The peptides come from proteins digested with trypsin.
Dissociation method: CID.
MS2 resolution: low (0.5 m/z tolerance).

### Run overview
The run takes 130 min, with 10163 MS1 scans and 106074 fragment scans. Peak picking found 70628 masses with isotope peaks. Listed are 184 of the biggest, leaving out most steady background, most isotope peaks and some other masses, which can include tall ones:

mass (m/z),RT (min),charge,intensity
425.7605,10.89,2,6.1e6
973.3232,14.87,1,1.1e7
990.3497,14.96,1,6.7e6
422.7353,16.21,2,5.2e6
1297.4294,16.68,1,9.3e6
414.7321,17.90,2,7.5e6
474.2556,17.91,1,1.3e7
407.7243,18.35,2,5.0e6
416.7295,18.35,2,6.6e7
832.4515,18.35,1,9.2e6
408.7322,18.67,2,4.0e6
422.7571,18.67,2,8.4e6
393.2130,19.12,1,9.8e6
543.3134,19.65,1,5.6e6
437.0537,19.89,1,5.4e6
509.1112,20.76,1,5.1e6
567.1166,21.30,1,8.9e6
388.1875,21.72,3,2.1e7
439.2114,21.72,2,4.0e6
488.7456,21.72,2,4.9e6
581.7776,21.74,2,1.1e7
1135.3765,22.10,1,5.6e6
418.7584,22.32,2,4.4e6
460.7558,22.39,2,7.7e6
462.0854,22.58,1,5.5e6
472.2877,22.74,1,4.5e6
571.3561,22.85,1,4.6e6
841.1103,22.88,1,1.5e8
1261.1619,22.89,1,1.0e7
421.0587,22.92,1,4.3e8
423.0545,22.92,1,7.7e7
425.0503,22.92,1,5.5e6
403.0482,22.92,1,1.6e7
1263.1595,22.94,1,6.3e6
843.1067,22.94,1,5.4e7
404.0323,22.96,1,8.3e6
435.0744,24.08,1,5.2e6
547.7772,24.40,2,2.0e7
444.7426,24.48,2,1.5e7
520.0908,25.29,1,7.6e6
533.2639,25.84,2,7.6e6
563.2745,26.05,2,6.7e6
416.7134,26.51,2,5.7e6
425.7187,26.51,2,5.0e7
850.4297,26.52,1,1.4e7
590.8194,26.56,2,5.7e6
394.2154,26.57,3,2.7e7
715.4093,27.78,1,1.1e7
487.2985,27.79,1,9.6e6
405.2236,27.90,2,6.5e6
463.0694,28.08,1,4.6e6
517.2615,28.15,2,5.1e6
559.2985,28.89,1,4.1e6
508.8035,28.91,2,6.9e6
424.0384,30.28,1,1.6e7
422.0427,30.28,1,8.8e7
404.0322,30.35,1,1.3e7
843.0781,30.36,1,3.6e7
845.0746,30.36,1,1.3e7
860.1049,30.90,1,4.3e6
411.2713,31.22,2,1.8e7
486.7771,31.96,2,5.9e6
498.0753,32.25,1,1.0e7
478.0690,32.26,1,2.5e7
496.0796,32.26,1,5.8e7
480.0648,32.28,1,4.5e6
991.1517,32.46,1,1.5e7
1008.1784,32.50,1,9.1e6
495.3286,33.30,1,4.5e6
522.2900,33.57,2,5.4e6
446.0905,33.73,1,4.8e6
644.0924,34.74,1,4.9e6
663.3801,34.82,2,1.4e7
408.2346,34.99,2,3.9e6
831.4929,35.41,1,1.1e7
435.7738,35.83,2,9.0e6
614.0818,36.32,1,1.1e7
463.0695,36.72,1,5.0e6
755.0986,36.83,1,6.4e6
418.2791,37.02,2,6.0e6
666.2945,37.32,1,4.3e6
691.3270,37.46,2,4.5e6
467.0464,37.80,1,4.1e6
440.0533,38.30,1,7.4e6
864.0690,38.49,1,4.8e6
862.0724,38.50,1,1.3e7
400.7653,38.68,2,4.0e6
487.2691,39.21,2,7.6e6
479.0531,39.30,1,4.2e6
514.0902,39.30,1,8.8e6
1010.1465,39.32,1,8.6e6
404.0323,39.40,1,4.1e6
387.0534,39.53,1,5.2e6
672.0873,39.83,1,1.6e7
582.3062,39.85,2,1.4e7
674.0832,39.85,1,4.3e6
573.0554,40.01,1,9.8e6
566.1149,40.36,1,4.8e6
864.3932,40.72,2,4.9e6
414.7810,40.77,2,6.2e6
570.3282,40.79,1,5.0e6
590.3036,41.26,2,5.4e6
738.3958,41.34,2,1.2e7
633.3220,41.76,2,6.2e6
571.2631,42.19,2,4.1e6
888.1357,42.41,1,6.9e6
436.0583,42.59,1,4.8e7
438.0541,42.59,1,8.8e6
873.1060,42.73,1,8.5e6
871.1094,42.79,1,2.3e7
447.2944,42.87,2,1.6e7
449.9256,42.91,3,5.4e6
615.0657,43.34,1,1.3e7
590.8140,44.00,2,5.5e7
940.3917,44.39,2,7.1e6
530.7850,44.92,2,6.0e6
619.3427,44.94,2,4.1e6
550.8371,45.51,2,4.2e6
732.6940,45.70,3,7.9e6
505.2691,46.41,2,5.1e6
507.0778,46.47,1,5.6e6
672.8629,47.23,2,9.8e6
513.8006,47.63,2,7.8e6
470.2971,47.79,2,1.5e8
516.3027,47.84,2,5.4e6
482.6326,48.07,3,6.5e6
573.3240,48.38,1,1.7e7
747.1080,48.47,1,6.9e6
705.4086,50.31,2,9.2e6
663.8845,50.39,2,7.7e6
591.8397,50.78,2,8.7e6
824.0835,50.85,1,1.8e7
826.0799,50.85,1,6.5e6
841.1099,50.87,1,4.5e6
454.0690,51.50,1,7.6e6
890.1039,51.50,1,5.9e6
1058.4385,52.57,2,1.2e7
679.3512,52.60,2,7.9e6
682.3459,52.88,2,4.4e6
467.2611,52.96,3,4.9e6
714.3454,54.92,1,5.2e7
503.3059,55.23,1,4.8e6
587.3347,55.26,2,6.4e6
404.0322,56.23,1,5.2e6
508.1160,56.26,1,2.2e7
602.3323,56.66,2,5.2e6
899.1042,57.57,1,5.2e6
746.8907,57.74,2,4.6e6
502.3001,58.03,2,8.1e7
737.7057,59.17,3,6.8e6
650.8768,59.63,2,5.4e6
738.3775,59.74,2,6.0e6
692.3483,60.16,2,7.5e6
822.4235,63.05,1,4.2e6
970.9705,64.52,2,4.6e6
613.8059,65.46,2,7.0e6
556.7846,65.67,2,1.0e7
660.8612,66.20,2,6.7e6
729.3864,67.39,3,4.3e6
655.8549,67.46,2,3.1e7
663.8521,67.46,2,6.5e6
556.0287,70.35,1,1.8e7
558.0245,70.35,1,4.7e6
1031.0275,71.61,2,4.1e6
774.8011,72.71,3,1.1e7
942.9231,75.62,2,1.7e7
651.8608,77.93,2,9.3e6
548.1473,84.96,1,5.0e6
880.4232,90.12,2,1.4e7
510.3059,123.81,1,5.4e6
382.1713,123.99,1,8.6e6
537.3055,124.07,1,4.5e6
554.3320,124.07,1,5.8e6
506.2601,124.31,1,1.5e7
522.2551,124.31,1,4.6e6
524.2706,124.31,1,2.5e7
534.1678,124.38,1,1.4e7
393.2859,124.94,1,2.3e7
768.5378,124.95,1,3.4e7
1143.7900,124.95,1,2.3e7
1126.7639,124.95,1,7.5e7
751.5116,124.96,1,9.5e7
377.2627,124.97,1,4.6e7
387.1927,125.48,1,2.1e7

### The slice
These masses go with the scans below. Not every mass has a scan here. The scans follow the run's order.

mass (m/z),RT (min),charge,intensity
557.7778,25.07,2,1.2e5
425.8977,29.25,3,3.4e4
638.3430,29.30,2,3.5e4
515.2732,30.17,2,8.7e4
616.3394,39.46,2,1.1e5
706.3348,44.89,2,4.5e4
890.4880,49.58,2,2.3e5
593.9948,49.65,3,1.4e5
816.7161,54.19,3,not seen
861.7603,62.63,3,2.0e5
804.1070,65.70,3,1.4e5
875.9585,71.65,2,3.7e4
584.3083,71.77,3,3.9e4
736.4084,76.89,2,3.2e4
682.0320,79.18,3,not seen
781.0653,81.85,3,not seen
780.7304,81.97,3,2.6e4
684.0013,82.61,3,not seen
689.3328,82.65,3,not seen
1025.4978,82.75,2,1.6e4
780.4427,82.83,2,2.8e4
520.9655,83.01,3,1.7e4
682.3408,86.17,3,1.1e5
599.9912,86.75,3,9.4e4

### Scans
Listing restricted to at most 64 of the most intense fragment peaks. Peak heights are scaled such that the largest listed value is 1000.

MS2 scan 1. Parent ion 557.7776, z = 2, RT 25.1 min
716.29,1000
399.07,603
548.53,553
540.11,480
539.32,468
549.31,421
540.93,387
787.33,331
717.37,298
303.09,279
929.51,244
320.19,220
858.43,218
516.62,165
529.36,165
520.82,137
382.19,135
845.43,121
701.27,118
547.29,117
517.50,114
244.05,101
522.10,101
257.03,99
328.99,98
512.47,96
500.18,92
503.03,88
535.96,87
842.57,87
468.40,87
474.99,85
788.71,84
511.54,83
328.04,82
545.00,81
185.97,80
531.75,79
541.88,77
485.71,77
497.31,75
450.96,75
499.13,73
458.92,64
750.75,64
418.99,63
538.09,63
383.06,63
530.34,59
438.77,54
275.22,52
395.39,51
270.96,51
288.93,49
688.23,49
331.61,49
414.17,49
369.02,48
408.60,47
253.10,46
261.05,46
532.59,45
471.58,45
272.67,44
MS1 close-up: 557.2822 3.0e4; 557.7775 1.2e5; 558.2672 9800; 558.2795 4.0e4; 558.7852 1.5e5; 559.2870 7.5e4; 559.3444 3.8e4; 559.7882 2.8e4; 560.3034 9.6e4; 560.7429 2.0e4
Possible sequences:
  GQAAAPSIEDR, probability 99%
Assigned peaks: 185.97: b2+, 257.03: b3+, 328.04: b4+, 382.19: b5-NH3+, 399.07: b5+, 418.99: y3+, 529.36: y10++, 548.53: precursor-H2O++, 716.29: y6+, 717.37: y6+ iso1, 787.33: y7+, 858.43: y8+, 929.51: y9+

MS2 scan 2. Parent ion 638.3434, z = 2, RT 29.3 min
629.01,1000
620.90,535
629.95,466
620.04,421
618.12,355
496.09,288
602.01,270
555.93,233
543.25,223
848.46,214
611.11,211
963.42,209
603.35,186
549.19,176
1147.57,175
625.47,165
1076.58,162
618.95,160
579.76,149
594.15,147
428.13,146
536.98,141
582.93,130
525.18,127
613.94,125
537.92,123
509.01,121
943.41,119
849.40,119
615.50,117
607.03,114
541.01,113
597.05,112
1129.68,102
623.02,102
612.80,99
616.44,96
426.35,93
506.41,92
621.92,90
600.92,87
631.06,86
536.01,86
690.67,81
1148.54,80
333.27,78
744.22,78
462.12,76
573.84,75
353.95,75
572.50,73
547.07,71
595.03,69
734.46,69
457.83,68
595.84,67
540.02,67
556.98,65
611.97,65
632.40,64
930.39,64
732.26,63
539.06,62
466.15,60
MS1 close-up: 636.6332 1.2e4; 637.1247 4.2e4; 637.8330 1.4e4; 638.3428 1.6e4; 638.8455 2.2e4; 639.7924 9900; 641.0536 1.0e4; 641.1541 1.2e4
Possible sequences:
  KALDTEGIDSVK, probability 99%
Assigned peaks: 333.27: y3+, 428.13: b4+, 543.25: y5-H2O+, 618.12: y6+, 618.95: y6+ iso1, 629.01: precursor-H2O++, 848.46: y8+, 849.40: y8+ iso1, 943.41: b9+, 963.42: y9+, 1076.58: y10+, 1129.68: b11+, 1147.57: y11+, 1148.54: y11+ iso1

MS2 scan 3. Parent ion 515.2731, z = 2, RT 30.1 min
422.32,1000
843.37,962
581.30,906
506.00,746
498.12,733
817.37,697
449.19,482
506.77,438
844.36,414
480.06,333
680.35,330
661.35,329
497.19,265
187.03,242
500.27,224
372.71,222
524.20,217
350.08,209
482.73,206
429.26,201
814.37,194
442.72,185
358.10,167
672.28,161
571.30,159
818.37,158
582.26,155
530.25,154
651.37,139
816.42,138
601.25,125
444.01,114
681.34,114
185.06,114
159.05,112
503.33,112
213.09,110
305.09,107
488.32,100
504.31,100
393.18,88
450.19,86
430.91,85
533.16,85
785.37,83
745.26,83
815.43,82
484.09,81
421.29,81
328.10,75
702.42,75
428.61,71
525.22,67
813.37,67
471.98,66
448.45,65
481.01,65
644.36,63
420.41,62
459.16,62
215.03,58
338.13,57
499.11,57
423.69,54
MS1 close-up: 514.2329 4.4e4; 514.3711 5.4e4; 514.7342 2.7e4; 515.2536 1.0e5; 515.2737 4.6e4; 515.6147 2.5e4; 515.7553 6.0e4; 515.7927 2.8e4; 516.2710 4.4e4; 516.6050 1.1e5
Possible sequences:
  IVDMAAAPGGK, probability 99%
Assigned peaks: 185.06: a2+, 213.09: b2+, 215.03: y5++, 328.10: b3+, 358.10: y4+, 429.26: y5+, 459.16: b4+, 500.27: y6+, 506.00: precursor-H2O++, 530.25: b5+, 571.30: y7+, 601.25: b6+, 644.36: a7+, 672.28: b7+, 702.42: y8+, 817.37: y9+, 818.37: y9+ iso1

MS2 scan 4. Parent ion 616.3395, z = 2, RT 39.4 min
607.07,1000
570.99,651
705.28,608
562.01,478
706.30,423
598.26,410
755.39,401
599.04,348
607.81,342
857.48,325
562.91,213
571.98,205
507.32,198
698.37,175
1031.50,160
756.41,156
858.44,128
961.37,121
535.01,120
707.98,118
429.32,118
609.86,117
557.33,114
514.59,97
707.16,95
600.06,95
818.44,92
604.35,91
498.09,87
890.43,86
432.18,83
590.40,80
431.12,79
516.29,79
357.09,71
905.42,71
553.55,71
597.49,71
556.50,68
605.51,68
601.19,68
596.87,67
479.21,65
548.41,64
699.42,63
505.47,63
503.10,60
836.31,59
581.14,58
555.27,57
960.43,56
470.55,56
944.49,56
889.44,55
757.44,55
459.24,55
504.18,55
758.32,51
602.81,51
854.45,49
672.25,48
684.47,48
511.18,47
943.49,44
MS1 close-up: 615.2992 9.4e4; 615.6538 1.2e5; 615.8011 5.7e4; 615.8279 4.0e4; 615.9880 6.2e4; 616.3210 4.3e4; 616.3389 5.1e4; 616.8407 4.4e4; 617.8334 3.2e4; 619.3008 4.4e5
Possible sequences:
  LSSSPC[+57.0215]VLVAAK, probability 90%
Assigned peaks: 357.09: b4-H2O+, 429.32: y8++, 516.29: y10++, 607.07: precursor-H2O++, 857.48: y8+, 858.44: y8+ iso1, 943.49: b9+, 944.49: y9+, 1031.50: y10+

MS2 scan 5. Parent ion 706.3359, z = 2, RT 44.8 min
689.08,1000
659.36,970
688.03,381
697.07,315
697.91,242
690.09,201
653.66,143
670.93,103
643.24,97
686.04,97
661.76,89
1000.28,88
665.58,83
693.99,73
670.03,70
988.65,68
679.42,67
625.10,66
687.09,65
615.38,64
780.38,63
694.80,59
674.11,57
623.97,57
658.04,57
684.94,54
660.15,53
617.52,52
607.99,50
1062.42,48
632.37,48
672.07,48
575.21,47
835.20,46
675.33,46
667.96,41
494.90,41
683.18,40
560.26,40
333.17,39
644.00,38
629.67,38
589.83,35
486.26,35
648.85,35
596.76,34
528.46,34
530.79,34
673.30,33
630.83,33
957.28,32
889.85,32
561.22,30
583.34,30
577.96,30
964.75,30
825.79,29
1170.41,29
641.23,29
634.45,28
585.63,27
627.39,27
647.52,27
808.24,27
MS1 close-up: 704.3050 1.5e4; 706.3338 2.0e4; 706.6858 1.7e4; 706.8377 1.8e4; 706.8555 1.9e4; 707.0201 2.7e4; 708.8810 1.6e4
Possible sequences:
  QLDQM[+15.9949]GYNIGTR, probability 90%
Assigned peaks: 333.17: y3+, 560.26: y5+, 615.38: b5-NH3+, 632.37: b5+, 689.08: b6+, 690.09: b6+ iso1, 697.07: precursor-H2O++, 780.38: y7+, 1062.42: b9-NH3+, 1170.41: y10+

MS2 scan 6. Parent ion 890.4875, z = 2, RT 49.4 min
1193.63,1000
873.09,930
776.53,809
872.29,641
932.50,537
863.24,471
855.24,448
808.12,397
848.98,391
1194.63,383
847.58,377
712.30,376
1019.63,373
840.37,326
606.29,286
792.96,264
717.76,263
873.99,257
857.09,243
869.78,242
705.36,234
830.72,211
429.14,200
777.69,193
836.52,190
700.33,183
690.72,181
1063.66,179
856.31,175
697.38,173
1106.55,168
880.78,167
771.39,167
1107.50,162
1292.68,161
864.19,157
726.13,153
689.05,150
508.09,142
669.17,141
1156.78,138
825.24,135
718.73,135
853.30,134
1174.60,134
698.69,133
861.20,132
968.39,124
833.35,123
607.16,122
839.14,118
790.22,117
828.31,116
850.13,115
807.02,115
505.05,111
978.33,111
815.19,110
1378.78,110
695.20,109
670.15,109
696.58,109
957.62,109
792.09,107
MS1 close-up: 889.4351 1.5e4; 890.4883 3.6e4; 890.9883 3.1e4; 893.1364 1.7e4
Possible sequences:
  LSVSTVSSSGVAVTSTAVK, probability 99%
Assigned peaks: 606.29: y6+, 607.16: y6+ iso1, 697.38: y15++, 705.36: y7+, 776.53: y8+, 777.69: y8+ iso1, 932.50: y10+, 1019.63: y11+, 1106.55: y12+, 1174.60: b13+, 1193.63: y13+, 1194.63: y13+ iso1, 1292.68: y14+

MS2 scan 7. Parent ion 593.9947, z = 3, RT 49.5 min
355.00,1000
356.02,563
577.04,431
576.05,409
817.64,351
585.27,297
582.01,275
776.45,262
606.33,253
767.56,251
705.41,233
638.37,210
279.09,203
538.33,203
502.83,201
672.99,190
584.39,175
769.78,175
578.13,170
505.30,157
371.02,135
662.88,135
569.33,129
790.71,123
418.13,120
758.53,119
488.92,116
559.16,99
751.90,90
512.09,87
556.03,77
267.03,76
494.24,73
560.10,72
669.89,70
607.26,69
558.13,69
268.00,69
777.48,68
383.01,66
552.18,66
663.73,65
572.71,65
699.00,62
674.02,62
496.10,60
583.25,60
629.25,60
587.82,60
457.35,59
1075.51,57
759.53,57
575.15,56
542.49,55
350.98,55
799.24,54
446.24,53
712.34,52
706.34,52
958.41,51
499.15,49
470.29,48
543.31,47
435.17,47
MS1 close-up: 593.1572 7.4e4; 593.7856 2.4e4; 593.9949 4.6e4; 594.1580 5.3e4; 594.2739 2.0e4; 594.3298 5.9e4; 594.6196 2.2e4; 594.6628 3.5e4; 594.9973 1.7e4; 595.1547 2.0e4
The same neutral mass as scan 6, at another charge and at about the same time. Recurring here: that scan's y6+, y7+ and y8+.
Possible sequences:
  LSVSTVSSSGVAVTSTAVK, probability 90%
Assigned peaks: 418.13: y4+, 470.29: b5-H2O+, 502.83: b11++, 505.30: y5+, 538.33: b12++, 569.33: b6-H2O+, 587.82: b13++, 606.33: y6+, 607.26: y6+ iso1, 672.99: b15-H2O++, 705.41: y7+, 706.34: y7+ iso1, 758.53: y8-H2O+, 759.53: y8-H2O+ iso1, 776.45: y8+, 777.48: y8+ iso1, 790.71: y17++, 817.64: b18++, 1075.51: b12+

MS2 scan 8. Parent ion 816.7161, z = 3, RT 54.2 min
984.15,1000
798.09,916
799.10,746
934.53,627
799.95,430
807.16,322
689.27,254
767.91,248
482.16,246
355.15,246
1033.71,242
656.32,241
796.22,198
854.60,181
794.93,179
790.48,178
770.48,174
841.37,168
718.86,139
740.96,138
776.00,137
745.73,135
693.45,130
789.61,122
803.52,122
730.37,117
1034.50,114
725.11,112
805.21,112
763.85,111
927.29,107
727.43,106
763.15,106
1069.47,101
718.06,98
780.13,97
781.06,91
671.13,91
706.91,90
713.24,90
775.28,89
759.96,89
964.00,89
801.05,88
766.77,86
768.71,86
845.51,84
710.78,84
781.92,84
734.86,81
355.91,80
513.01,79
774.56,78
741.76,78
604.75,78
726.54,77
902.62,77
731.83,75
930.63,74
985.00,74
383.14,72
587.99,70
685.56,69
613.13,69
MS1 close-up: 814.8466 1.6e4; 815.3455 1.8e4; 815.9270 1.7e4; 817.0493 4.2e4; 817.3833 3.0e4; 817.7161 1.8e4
Possible sequences:
  [-17.0265]-QTGLVVC[+57.0215]LPHGYDGQGPEHSSAR, probability 90%
Assigned peaks: 383.14: b4+, 482.16: b5+, 731.83: b14-H2O++, 798.09: y15++, 854.60: y16++ or b8+, 934.53: y17++, 984.15: y18++, 1033.71: y19++

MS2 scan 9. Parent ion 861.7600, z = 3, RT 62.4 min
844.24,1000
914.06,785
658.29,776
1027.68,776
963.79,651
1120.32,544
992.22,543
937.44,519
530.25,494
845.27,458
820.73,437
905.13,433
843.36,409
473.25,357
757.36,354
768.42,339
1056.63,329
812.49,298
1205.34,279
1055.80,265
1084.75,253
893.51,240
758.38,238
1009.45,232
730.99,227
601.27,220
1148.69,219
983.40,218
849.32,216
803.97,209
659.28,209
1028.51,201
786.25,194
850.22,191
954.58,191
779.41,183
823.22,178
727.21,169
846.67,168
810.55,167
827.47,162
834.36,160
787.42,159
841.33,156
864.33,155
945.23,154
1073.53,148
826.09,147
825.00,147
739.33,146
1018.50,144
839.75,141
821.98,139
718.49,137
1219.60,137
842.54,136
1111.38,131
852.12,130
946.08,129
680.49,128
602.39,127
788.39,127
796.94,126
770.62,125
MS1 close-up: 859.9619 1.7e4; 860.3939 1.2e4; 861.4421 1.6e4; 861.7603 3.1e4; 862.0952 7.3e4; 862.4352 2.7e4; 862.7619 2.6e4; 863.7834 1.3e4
Possible sequences:
  STTSSYTVVDHTYDAVVVGAGGAGLR, probability 90%
Assigned peaks: 473.25: y5+, 530.25: y6+, 601.27: y7+, 658.29: y8+, 659.28: y8+ iso1, 739.33: y9-H2O+, 757.36: y9+, 779.41: b14++, 827.47: b8+, 864.33: b16++, 914.06: b17++, 937.44: y11-H2O+, 954.58: b18-H2O++, 963.79: b18++, 992.22: b19++, 1027.68: b20++, 1084.75: b22++, 1120.32: b23++, 1148.69: b24++, 1205.34: b25++

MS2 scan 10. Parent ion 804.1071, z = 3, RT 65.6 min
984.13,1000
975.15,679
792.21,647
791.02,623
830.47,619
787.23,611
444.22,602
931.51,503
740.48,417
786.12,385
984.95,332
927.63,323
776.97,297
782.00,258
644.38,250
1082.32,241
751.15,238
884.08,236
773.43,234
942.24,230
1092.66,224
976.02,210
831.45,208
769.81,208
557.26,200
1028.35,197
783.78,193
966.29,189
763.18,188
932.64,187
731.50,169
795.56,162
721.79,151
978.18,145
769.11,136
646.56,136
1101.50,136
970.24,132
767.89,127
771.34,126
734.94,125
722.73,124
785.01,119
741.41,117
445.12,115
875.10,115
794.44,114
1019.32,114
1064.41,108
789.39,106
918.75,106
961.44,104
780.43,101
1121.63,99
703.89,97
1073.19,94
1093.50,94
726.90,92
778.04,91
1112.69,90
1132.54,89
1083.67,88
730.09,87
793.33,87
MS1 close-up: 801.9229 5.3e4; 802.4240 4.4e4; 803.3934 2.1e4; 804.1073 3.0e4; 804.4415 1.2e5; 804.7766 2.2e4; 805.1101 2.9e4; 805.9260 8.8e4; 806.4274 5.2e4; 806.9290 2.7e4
Possible sequences:
  LLEGDPLKIDQSGLTGESLPVTK, probability 95%
Assigned peaks: 444.22: y4+, 445.12: y4+ iso1, 557.26: y5+, 644.38: y6+, 740.48: b14++, 773.43: y7+, 791.02: b15++, 830.47: y8+, 831.45: y8+ iso1, 884.08: b17++, 927.63: b18++, 931.51: y9+, 932.64: y9+ iso1, 942.24: y18++, 975.15: b19-H2O++, 984.13: b19++, 1082.32: b21++, 1092.66: y21++, 1132.54: b22++

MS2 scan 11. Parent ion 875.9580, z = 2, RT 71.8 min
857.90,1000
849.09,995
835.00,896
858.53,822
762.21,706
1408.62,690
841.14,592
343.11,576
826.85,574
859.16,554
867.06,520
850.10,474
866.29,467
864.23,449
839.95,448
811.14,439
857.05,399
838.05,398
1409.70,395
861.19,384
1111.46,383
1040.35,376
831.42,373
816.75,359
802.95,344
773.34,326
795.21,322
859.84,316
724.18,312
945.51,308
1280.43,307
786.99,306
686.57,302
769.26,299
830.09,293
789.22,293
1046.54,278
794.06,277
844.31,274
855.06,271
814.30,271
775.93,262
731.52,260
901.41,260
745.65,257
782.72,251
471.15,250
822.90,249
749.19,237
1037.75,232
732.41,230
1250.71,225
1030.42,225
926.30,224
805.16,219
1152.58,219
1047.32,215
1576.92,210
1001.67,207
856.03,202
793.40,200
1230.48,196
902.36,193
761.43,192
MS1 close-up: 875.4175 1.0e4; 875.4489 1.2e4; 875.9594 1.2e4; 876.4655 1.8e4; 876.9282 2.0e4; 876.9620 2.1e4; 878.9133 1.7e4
Possible sequences:
  ALSALLAAYYDAGQPAR, probability 95%
Assigned peaks: 343.11: y3+ or b4+, 471.15: y4+, 731.52: y14-H2O++, 867.06: precursor-H2O++, 1040.35: y9+, 1111.46: y10+, 1152.58: b11+, 1280.43: b13+, 1408.62: y13+, 1409.70: y13+ iso1

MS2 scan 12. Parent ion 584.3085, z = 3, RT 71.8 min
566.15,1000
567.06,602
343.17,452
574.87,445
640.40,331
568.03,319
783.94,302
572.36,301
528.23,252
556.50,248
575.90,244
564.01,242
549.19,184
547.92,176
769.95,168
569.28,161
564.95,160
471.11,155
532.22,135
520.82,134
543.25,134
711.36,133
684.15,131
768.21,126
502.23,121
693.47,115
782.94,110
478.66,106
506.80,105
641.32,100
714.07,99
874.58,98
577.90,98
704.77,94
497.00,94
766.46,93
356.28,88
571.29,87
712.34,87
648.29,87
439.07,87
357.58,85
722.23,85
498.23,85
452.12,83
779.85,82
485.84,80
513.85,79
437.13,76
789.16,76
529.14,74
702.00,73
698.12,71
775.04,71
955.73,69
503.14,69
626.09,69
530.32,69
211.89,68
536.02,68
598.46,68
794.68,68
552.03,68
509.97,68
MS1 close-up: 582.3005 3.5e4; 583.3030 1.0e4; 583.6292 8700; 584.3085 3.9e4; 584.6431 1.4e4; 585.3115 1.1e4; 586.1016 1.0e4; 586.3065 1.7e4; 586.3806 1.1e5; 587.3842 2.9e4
Possible sequences:
  ALSALLAAYYDAGQPAR, probability 99%
Assigned peaks: 343.17: y3+ or b4+, 356.28: b8++, 357.58: y7++, 439.07: y8++, 471.11: y4+, 520.82: y9++, 528.23: y5+, 529.14: y5+ iso1, 556.50: y10++, 640.40: b7+, 641.32: b7+ iso1, 648.29: y12++, 704.77: y13++ or b14++, 711.36: b8+, 775.04: y15-H2O++, 779.85: b16-H2O++, 783.94: y15++, 874.58: b9+

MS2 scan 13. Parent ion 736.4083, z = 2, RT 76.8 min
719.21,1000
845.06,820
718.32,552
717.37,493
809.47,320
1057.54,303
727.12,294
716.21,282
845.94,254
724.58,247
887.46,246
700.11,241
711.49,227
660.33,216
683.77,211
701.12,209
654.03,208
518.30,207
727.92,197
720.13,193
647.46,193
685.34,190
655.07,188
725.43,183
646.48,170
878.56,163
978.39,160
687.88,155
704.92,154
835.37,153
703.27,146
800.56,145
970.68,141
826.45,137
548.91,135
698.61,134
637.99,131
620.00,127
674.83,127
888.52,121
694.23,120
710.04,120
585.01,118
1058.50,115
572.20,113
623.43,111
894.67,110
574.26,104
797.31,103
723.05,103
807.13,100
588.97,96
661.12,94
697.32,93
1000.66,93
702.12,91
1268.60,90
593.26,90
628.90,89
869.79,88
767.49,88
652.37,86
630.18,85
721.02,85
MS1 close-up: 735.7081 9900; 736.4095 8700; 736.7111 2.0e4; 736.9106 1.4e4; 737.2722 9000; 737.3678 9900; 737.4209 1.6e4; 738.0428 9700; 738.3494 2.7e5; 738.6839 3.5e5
Possible sequences:
  SGAAQGLSEVLAALGK, probability 99%
Assigned peaks: 572.20: y6+, 800.56: y8+, 887.46: y9+, 888.52: y9+ iso1, 1000.66: y10+, 1057.54: y11+, 1058.50: y11+ iso1, 1268.60: b14+

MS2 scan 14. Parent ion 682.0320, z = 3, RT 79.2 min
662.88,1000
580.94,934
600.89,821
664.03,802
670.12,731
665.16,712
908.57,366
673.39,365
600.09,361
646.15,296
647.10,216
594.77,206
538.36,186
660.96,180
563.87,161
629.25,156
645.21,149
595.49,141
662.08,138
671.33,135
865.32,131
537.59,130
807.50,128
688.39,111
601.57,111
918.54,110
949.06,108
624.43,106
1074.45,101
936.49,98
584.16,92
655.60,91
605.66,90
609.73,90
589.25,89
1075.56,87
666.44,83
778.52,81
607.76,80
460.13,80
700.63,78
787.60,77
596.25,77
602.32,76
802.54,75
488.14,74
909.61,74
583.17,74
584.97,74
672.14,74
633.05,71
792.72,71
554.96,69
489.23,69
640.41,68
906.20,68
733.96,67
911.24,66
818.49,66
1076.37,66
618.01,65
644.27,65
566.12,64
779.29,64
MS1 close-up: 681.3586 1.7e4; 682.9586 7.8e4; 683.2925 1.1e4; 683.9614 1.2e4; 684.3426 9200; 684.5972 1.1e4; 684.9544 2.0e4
Possible sequences:
  DLSDDRPLLTTEVESILK, probability 99%
Assigned peaks: 563.87: b10++, 589.25: y5+, 670.12: b12-H2O++, 688.39: y6+, 807.50: y14++, 865.32: y15++, 908.57: y16++, 918.54: y8+

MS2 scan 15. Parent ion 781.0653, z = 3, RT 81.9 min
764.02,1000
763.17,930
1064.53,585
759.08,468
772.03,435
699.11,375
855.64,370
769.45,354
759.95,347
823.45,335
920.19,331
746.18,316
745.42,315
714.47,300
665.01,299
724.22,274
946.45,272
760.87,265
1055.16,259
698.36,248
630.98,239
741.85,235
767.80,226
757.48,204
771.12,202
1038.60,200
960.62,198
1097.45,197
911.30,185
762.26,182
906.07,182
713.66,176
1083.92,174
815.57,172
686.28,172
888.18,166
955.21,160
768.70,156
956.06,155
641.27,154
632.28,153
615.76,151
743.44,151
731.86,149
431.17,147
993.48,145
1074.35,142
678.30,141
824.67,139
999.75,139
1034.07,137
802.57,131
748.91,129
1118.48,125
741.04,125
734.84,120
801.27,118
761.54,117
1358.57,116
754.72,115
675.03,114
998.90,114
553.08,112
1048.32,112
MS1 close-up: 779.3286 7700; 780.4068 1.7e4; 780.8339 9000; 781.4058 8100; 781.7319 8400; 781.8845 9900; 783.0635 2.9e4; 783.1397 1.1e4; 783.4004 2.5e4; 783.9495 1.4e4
Possible sequences:
  NVENLDVIDRLIEDAEAQQR selected as M+1, probability 90%
Assigned peaks: 431.17: y3+, 641.27: b11++, 665.01: y11++, 698.36: b12++, 762.26: b13++, 855.64: b15++, 920.19: b16++, 946.45: y8+, 999.75: y17++, 1064.53: y18++, 1083.92: b19++

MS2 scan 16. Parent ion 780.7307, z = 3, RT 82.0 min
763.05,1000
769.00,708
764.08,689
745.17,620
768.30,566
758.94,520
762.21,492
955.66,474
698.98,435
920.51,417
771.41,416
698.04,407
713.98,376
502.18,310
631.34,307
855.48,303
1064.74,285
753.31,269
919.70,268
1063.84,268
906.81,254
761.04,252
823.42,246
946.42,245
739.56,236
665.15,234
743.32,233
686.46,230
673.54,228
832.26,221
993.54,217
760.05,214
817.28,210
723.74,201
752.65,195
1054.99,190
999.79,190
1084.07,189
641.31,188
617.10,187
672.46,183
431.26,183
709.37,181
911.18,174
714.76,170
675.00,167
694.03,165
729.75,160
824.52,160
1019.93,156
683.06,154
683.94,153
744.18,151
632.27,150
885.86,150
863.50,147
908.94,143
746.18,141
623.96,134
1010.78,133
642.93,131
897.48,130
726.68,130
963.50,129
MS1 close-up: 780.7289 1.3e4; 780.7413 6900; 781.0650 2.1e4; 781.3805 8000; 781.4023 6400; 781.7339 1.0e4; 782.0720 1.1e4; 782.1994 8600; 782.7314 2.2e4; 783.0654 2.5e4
Possible sequences:
  NVENLDVIDRLIEDAEAQQR, probability 99%
Assigned peaks: 431.26: y3+, 502.18: y4+, 631.34: y5+, 632.27: y5+ iso1, 641.31: b11++, 665.15: y11++, 698.04: b12++, 762.21: b13++, 817.28: y7+, 855.48: b15++, 885.86: y15++, 897.48: b8+, 946.42: y8+, 955.66: b17++, 999.79: y17++

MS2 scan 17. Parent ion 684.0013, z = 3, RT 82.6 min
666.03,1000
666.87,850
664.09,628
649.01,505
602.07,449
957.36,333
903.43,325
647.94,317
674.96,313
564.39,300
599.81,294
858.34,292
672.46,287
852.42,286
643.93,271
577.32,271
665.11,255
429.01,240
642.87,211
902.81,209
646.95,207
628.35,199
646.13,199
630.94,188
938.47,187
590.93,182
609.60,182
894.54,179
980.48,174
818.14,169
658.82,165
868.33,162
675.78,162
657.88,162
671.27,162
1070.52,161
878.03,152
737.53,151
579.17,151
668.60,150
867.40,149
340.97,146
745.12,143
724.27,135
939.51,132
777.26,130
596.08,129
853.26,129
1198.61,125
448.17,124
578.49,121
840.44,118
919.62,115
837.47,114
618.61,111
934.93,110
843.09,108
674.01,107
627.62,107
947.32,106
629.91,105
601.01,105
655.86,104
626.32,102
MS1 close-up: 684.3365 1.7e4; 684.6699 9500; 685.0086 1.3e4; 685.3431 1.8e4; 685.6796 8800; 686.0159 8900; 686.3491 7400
Possible sequences:
  NTVEDEAVVLGAGAFEMAAR, probability 90%
Assigned peaks: 448.17: y4+, 564.39: b11++, 577.32: y5+, 578.49: y5+ iso1, 599.81: b12++, 628.35: b13++, 664.09: b14++, 671.27: b6-NH3+, 724.27: y6+, 737.53: b15++ or y15-H2O++, 840.44: b8-H2O+, 852.42: y8+, 853.26: y8+ iso1, 858.34: b8+, 867.40: b17++, 868.33: y17++, 938.47: b19++, 957.36: b9+, 980.48: y10+, 1070.52: b10+, 1198.61: b12+

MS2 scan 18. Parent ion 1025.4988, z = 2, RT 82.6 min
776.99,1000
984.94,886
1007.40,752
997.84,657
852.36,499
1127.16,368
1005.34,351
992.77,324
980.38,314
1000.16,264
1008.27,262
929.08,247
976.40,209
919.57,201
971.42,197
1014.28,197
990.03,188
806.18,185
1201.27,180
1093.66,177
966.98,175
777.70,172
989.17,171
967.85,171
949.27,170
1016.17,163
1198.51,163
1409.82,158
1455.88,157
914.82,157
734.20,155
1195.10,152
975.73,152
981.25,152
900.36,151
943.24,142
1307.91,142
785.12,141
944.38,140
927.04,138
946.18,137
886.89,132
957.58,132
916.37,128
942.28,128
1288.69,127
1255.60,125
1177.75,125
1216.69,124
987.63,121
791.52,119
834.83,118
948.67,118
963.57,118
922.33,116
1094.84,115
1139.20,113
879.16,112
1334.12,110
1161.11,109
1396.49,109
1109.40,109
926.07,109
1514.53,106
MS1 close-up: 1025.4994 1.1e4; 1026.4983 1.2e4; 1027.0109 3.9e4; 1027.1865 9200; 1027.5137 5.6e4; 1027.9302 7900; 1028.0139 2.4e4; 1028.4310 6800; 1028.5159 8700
Possible sequences: no confident match

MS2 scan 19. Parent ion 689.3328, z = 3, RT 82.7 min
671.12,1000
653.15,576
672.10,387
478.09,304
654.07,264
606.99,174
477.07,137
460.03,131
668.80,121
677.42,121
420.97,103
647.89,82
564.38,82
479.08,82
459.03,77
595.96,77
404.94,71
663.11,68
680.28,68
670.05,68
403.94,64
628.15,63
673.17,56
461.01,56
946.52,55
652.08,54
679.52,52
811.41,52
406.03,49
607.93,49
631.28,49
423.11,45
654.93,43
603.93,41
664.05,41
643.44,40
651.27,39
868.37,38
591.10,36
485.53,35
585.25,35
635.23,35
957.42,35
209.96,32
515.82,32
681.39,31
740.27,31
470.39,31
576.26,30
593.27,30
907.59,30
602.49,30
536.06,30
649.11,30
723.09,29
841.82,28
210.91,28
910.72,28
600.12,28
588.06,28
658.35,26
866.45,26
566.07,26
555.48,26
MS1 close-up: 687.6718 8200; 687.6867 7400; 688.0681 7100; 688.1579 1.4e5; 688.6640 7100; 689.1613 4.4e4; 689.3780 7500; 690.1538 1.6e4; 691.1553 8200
Against scan 17, this peptide measures about 15.99 Da heavier. The peaks in common include scan 17's b9+ and b11++. Shifted by that mass: that scan's y5+ to 593.27, y6+ to 740.27, y8+ to 868.37.
Possible sequences:
  NTVEDEAVVLGAGAFEM[+15.9949]AAR, probability 90%
Assigned peaks: 564.38: b11++, 593.27: y5+, 671.12: b6-NH3+, 672.10: b6-NH3+ iso1, 740.27: y6+, 811.41: y7+, 868.37: y8+, 957.42: b9+

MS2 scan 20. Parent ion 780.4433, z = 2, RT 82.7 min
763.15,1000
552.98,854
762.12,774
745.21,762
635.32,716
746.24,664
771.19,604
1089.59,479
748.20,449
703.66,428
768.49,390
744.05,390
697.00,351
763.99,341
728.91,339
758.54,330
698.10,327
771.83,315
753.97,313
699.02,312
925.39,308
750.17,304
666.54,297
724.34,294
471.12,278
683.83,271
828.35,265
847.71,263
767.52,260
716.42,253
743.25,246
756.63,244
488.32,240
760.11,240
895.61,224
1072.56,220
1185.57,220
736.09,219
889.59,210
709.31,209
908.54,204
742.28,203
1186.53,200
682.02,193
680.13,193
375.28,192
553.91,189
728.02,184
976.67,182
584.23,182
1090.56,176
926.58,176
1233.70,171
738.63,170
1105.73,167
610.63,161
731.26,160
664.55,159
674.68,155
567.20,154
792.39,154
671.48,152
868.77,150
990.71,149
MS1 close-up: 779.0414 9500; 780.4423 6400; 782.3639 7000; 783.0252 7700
Possible sequences:
  AANTLLEVLFLNNK, probability 99%
Assigned peaks: 375.28: y3+, 471.12: b5+, 488.32: y4+, 567.20: b6-NH3+, 584.23: b6+, 635.32: y5+, 709.31: y12++, 731.26: y6-NH3+, 745.21: y13++, 748.20: y6+, 771.19: precursor-H2O++, 925.39: b9+, 926.58: b9+ iso1, 976.67: y8+, 1072.56: b10+, 1089.59: y9+, 1090.56: y9+ iso1, 1185.57: b11+, 1186.53: b11+ iso1

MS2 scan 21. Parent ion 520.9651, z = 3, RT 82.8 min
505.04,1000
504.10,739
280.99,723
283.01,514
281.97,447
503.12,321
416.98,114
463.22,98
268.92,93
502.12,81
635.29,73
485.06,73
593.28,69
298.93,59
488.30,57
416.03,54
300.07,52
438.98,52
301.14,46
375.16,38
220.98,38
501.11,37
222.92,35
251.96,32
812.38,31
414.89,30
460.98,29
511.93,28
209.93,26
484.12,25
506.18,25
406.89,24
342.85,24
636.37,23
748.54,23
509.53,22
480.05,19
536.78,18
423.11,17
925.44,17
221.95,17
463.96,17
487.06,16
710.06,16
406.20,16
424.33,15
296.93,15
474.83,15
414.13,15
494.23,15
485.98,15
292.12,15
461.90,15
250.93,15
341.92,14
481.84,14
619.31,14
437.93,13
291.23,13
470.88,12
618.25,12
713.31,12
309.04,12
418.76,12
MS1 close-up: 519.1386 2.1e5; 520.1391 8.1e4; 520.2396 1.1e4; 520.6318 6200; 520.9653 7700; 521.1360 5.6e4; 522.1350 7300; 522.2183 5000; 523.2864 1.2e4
Possible sequences:
  AANTLLEVLFLNNK selected as M+1, probability 80%
Assigned peaks: 375.16: y3+, 406.89: b8++, 463.22: b9++, 488.30: y4+, 635.29: y5+, 636.37: y5+ iso1, 748.54: y6+, 812.38: b8+

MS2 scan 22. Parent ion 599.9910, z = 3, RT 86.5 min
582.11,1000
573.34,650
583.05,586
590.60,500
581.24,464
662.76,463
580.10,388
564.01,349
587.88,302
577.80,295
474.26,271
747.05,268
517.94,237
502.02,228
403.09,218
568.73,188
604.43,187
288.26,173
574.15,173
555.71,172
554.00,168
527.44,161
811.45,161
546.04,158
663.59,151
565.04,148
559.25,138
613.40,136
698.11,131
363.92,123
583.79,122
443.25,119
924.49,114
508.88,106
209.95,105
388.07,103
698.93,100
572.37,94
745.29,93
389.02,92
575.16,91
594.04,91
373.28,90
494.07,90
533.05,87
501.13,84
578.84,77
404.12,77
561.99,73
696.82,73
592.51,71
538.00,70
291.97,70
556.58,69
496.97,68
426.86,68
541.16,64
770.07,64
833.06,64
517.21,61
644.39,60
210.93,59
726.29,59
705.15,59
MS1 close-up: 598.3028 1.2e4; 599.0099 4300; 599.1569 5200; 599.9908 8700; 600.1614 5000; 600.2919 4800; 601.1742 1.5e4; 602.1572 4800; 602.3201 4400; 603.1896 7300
Possible sequences:
  IPAEVATEIETAVADLR, probability 99%
Assigned peaks: 288.26: y2+, 373.28: y7++, 403.09: y3+, 404.12: y3+ iso1, 474.26: y4+, 527.44: b10++, 559.25: y10++, 573.34: y5+, 574.15: y5+ iso1, 577.80: b11++, 581.24: b6+, 594.04: precursor-H2O+++, 604.43: b12-H2O++, 613.40: b12++, 644.39: y6+, 662.76: b13++, 745.29: y7+, 747.05: b15-H2O++, 811.45: b8+, 924.49: b9+

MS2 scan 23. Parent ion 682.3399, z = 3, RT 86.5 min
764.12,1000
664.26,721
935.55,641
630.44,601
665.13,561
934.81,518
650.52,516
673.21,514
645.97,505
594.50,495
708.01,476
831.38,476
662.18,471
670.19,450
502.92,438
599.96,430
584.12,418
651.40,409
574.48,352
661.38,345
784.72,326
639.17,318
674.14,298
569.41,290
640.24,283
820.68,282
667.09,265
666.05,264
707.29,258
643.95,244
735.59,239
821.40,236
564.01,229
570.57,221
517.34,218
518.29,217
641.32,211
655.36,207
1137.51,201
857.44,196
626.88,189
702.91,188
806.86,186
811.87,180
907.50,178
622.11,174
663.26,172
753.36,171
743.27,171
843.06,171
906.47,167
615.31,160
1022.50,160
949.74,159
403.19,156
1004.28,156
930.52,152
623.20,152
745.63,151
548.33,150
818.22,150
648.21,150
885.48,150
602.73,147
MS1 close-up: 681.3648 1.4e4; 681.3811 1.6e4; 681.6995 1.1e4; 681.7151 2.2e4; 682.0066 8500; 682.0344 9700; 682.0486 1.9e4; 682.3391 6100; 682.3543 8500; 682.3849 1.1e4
Possible sequences: no reliable match

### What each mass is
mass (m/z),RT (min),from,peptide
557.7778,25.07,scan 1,GQAAAPSIEDR
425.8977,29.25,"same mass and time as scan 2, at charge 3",KALDTEGIDSVK
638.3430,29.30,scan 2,KALDTEGIDSVK
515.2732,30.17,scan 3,IVDMAAAPGGK
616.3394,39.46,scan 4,LSSSPC[+57.0215]VLVAAK
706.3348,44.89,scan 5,QLDQM[+15.9949]GYNIGTR
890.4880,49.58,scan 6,LSVSTVSSSGVAVTSTAVK
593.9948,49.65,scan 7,LSVSTVSSSGVAVTSTAVK
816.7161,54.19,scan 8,[-17.0265]-QTGLVVC[+57.0215]LPHGYDGQGPEHSSAR
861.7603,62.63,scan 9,STTSSYTVVDHTYDAVVVGAGGAGLR
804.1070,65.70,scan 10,LLEGDPLKIDQSGLTGESLPVTK
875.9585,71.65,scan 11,ALSALLAAYYDAGQPAR
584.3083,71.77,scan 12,ALSALLAAYYDAGQPAR
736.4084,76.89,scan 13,SGAAQGLSEVLAALGK
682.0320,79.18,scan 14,DLSDDRPLLTTEVESILK
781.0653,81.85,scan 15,NVENLDVIDRLIEDAEAQQR selected as M+1
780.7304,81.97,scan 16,NVENLDVIDRLIEDAEAQQR
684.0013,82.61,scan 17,NTVEDEAVVLGAGAFEMAAR
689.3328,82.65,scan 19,NTVEDEAVVLGAGAFEM[+15.9949]AAR
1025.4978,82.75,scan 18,unlabelled
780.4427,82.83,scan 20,AANTLLEVLFLNNK
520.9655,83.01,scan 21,AANTLLEVLFLNNK selected as M+1 (uncertain)
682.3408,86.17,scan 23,unlabelled
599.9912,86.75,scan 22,IPAEVATEIETAVADLR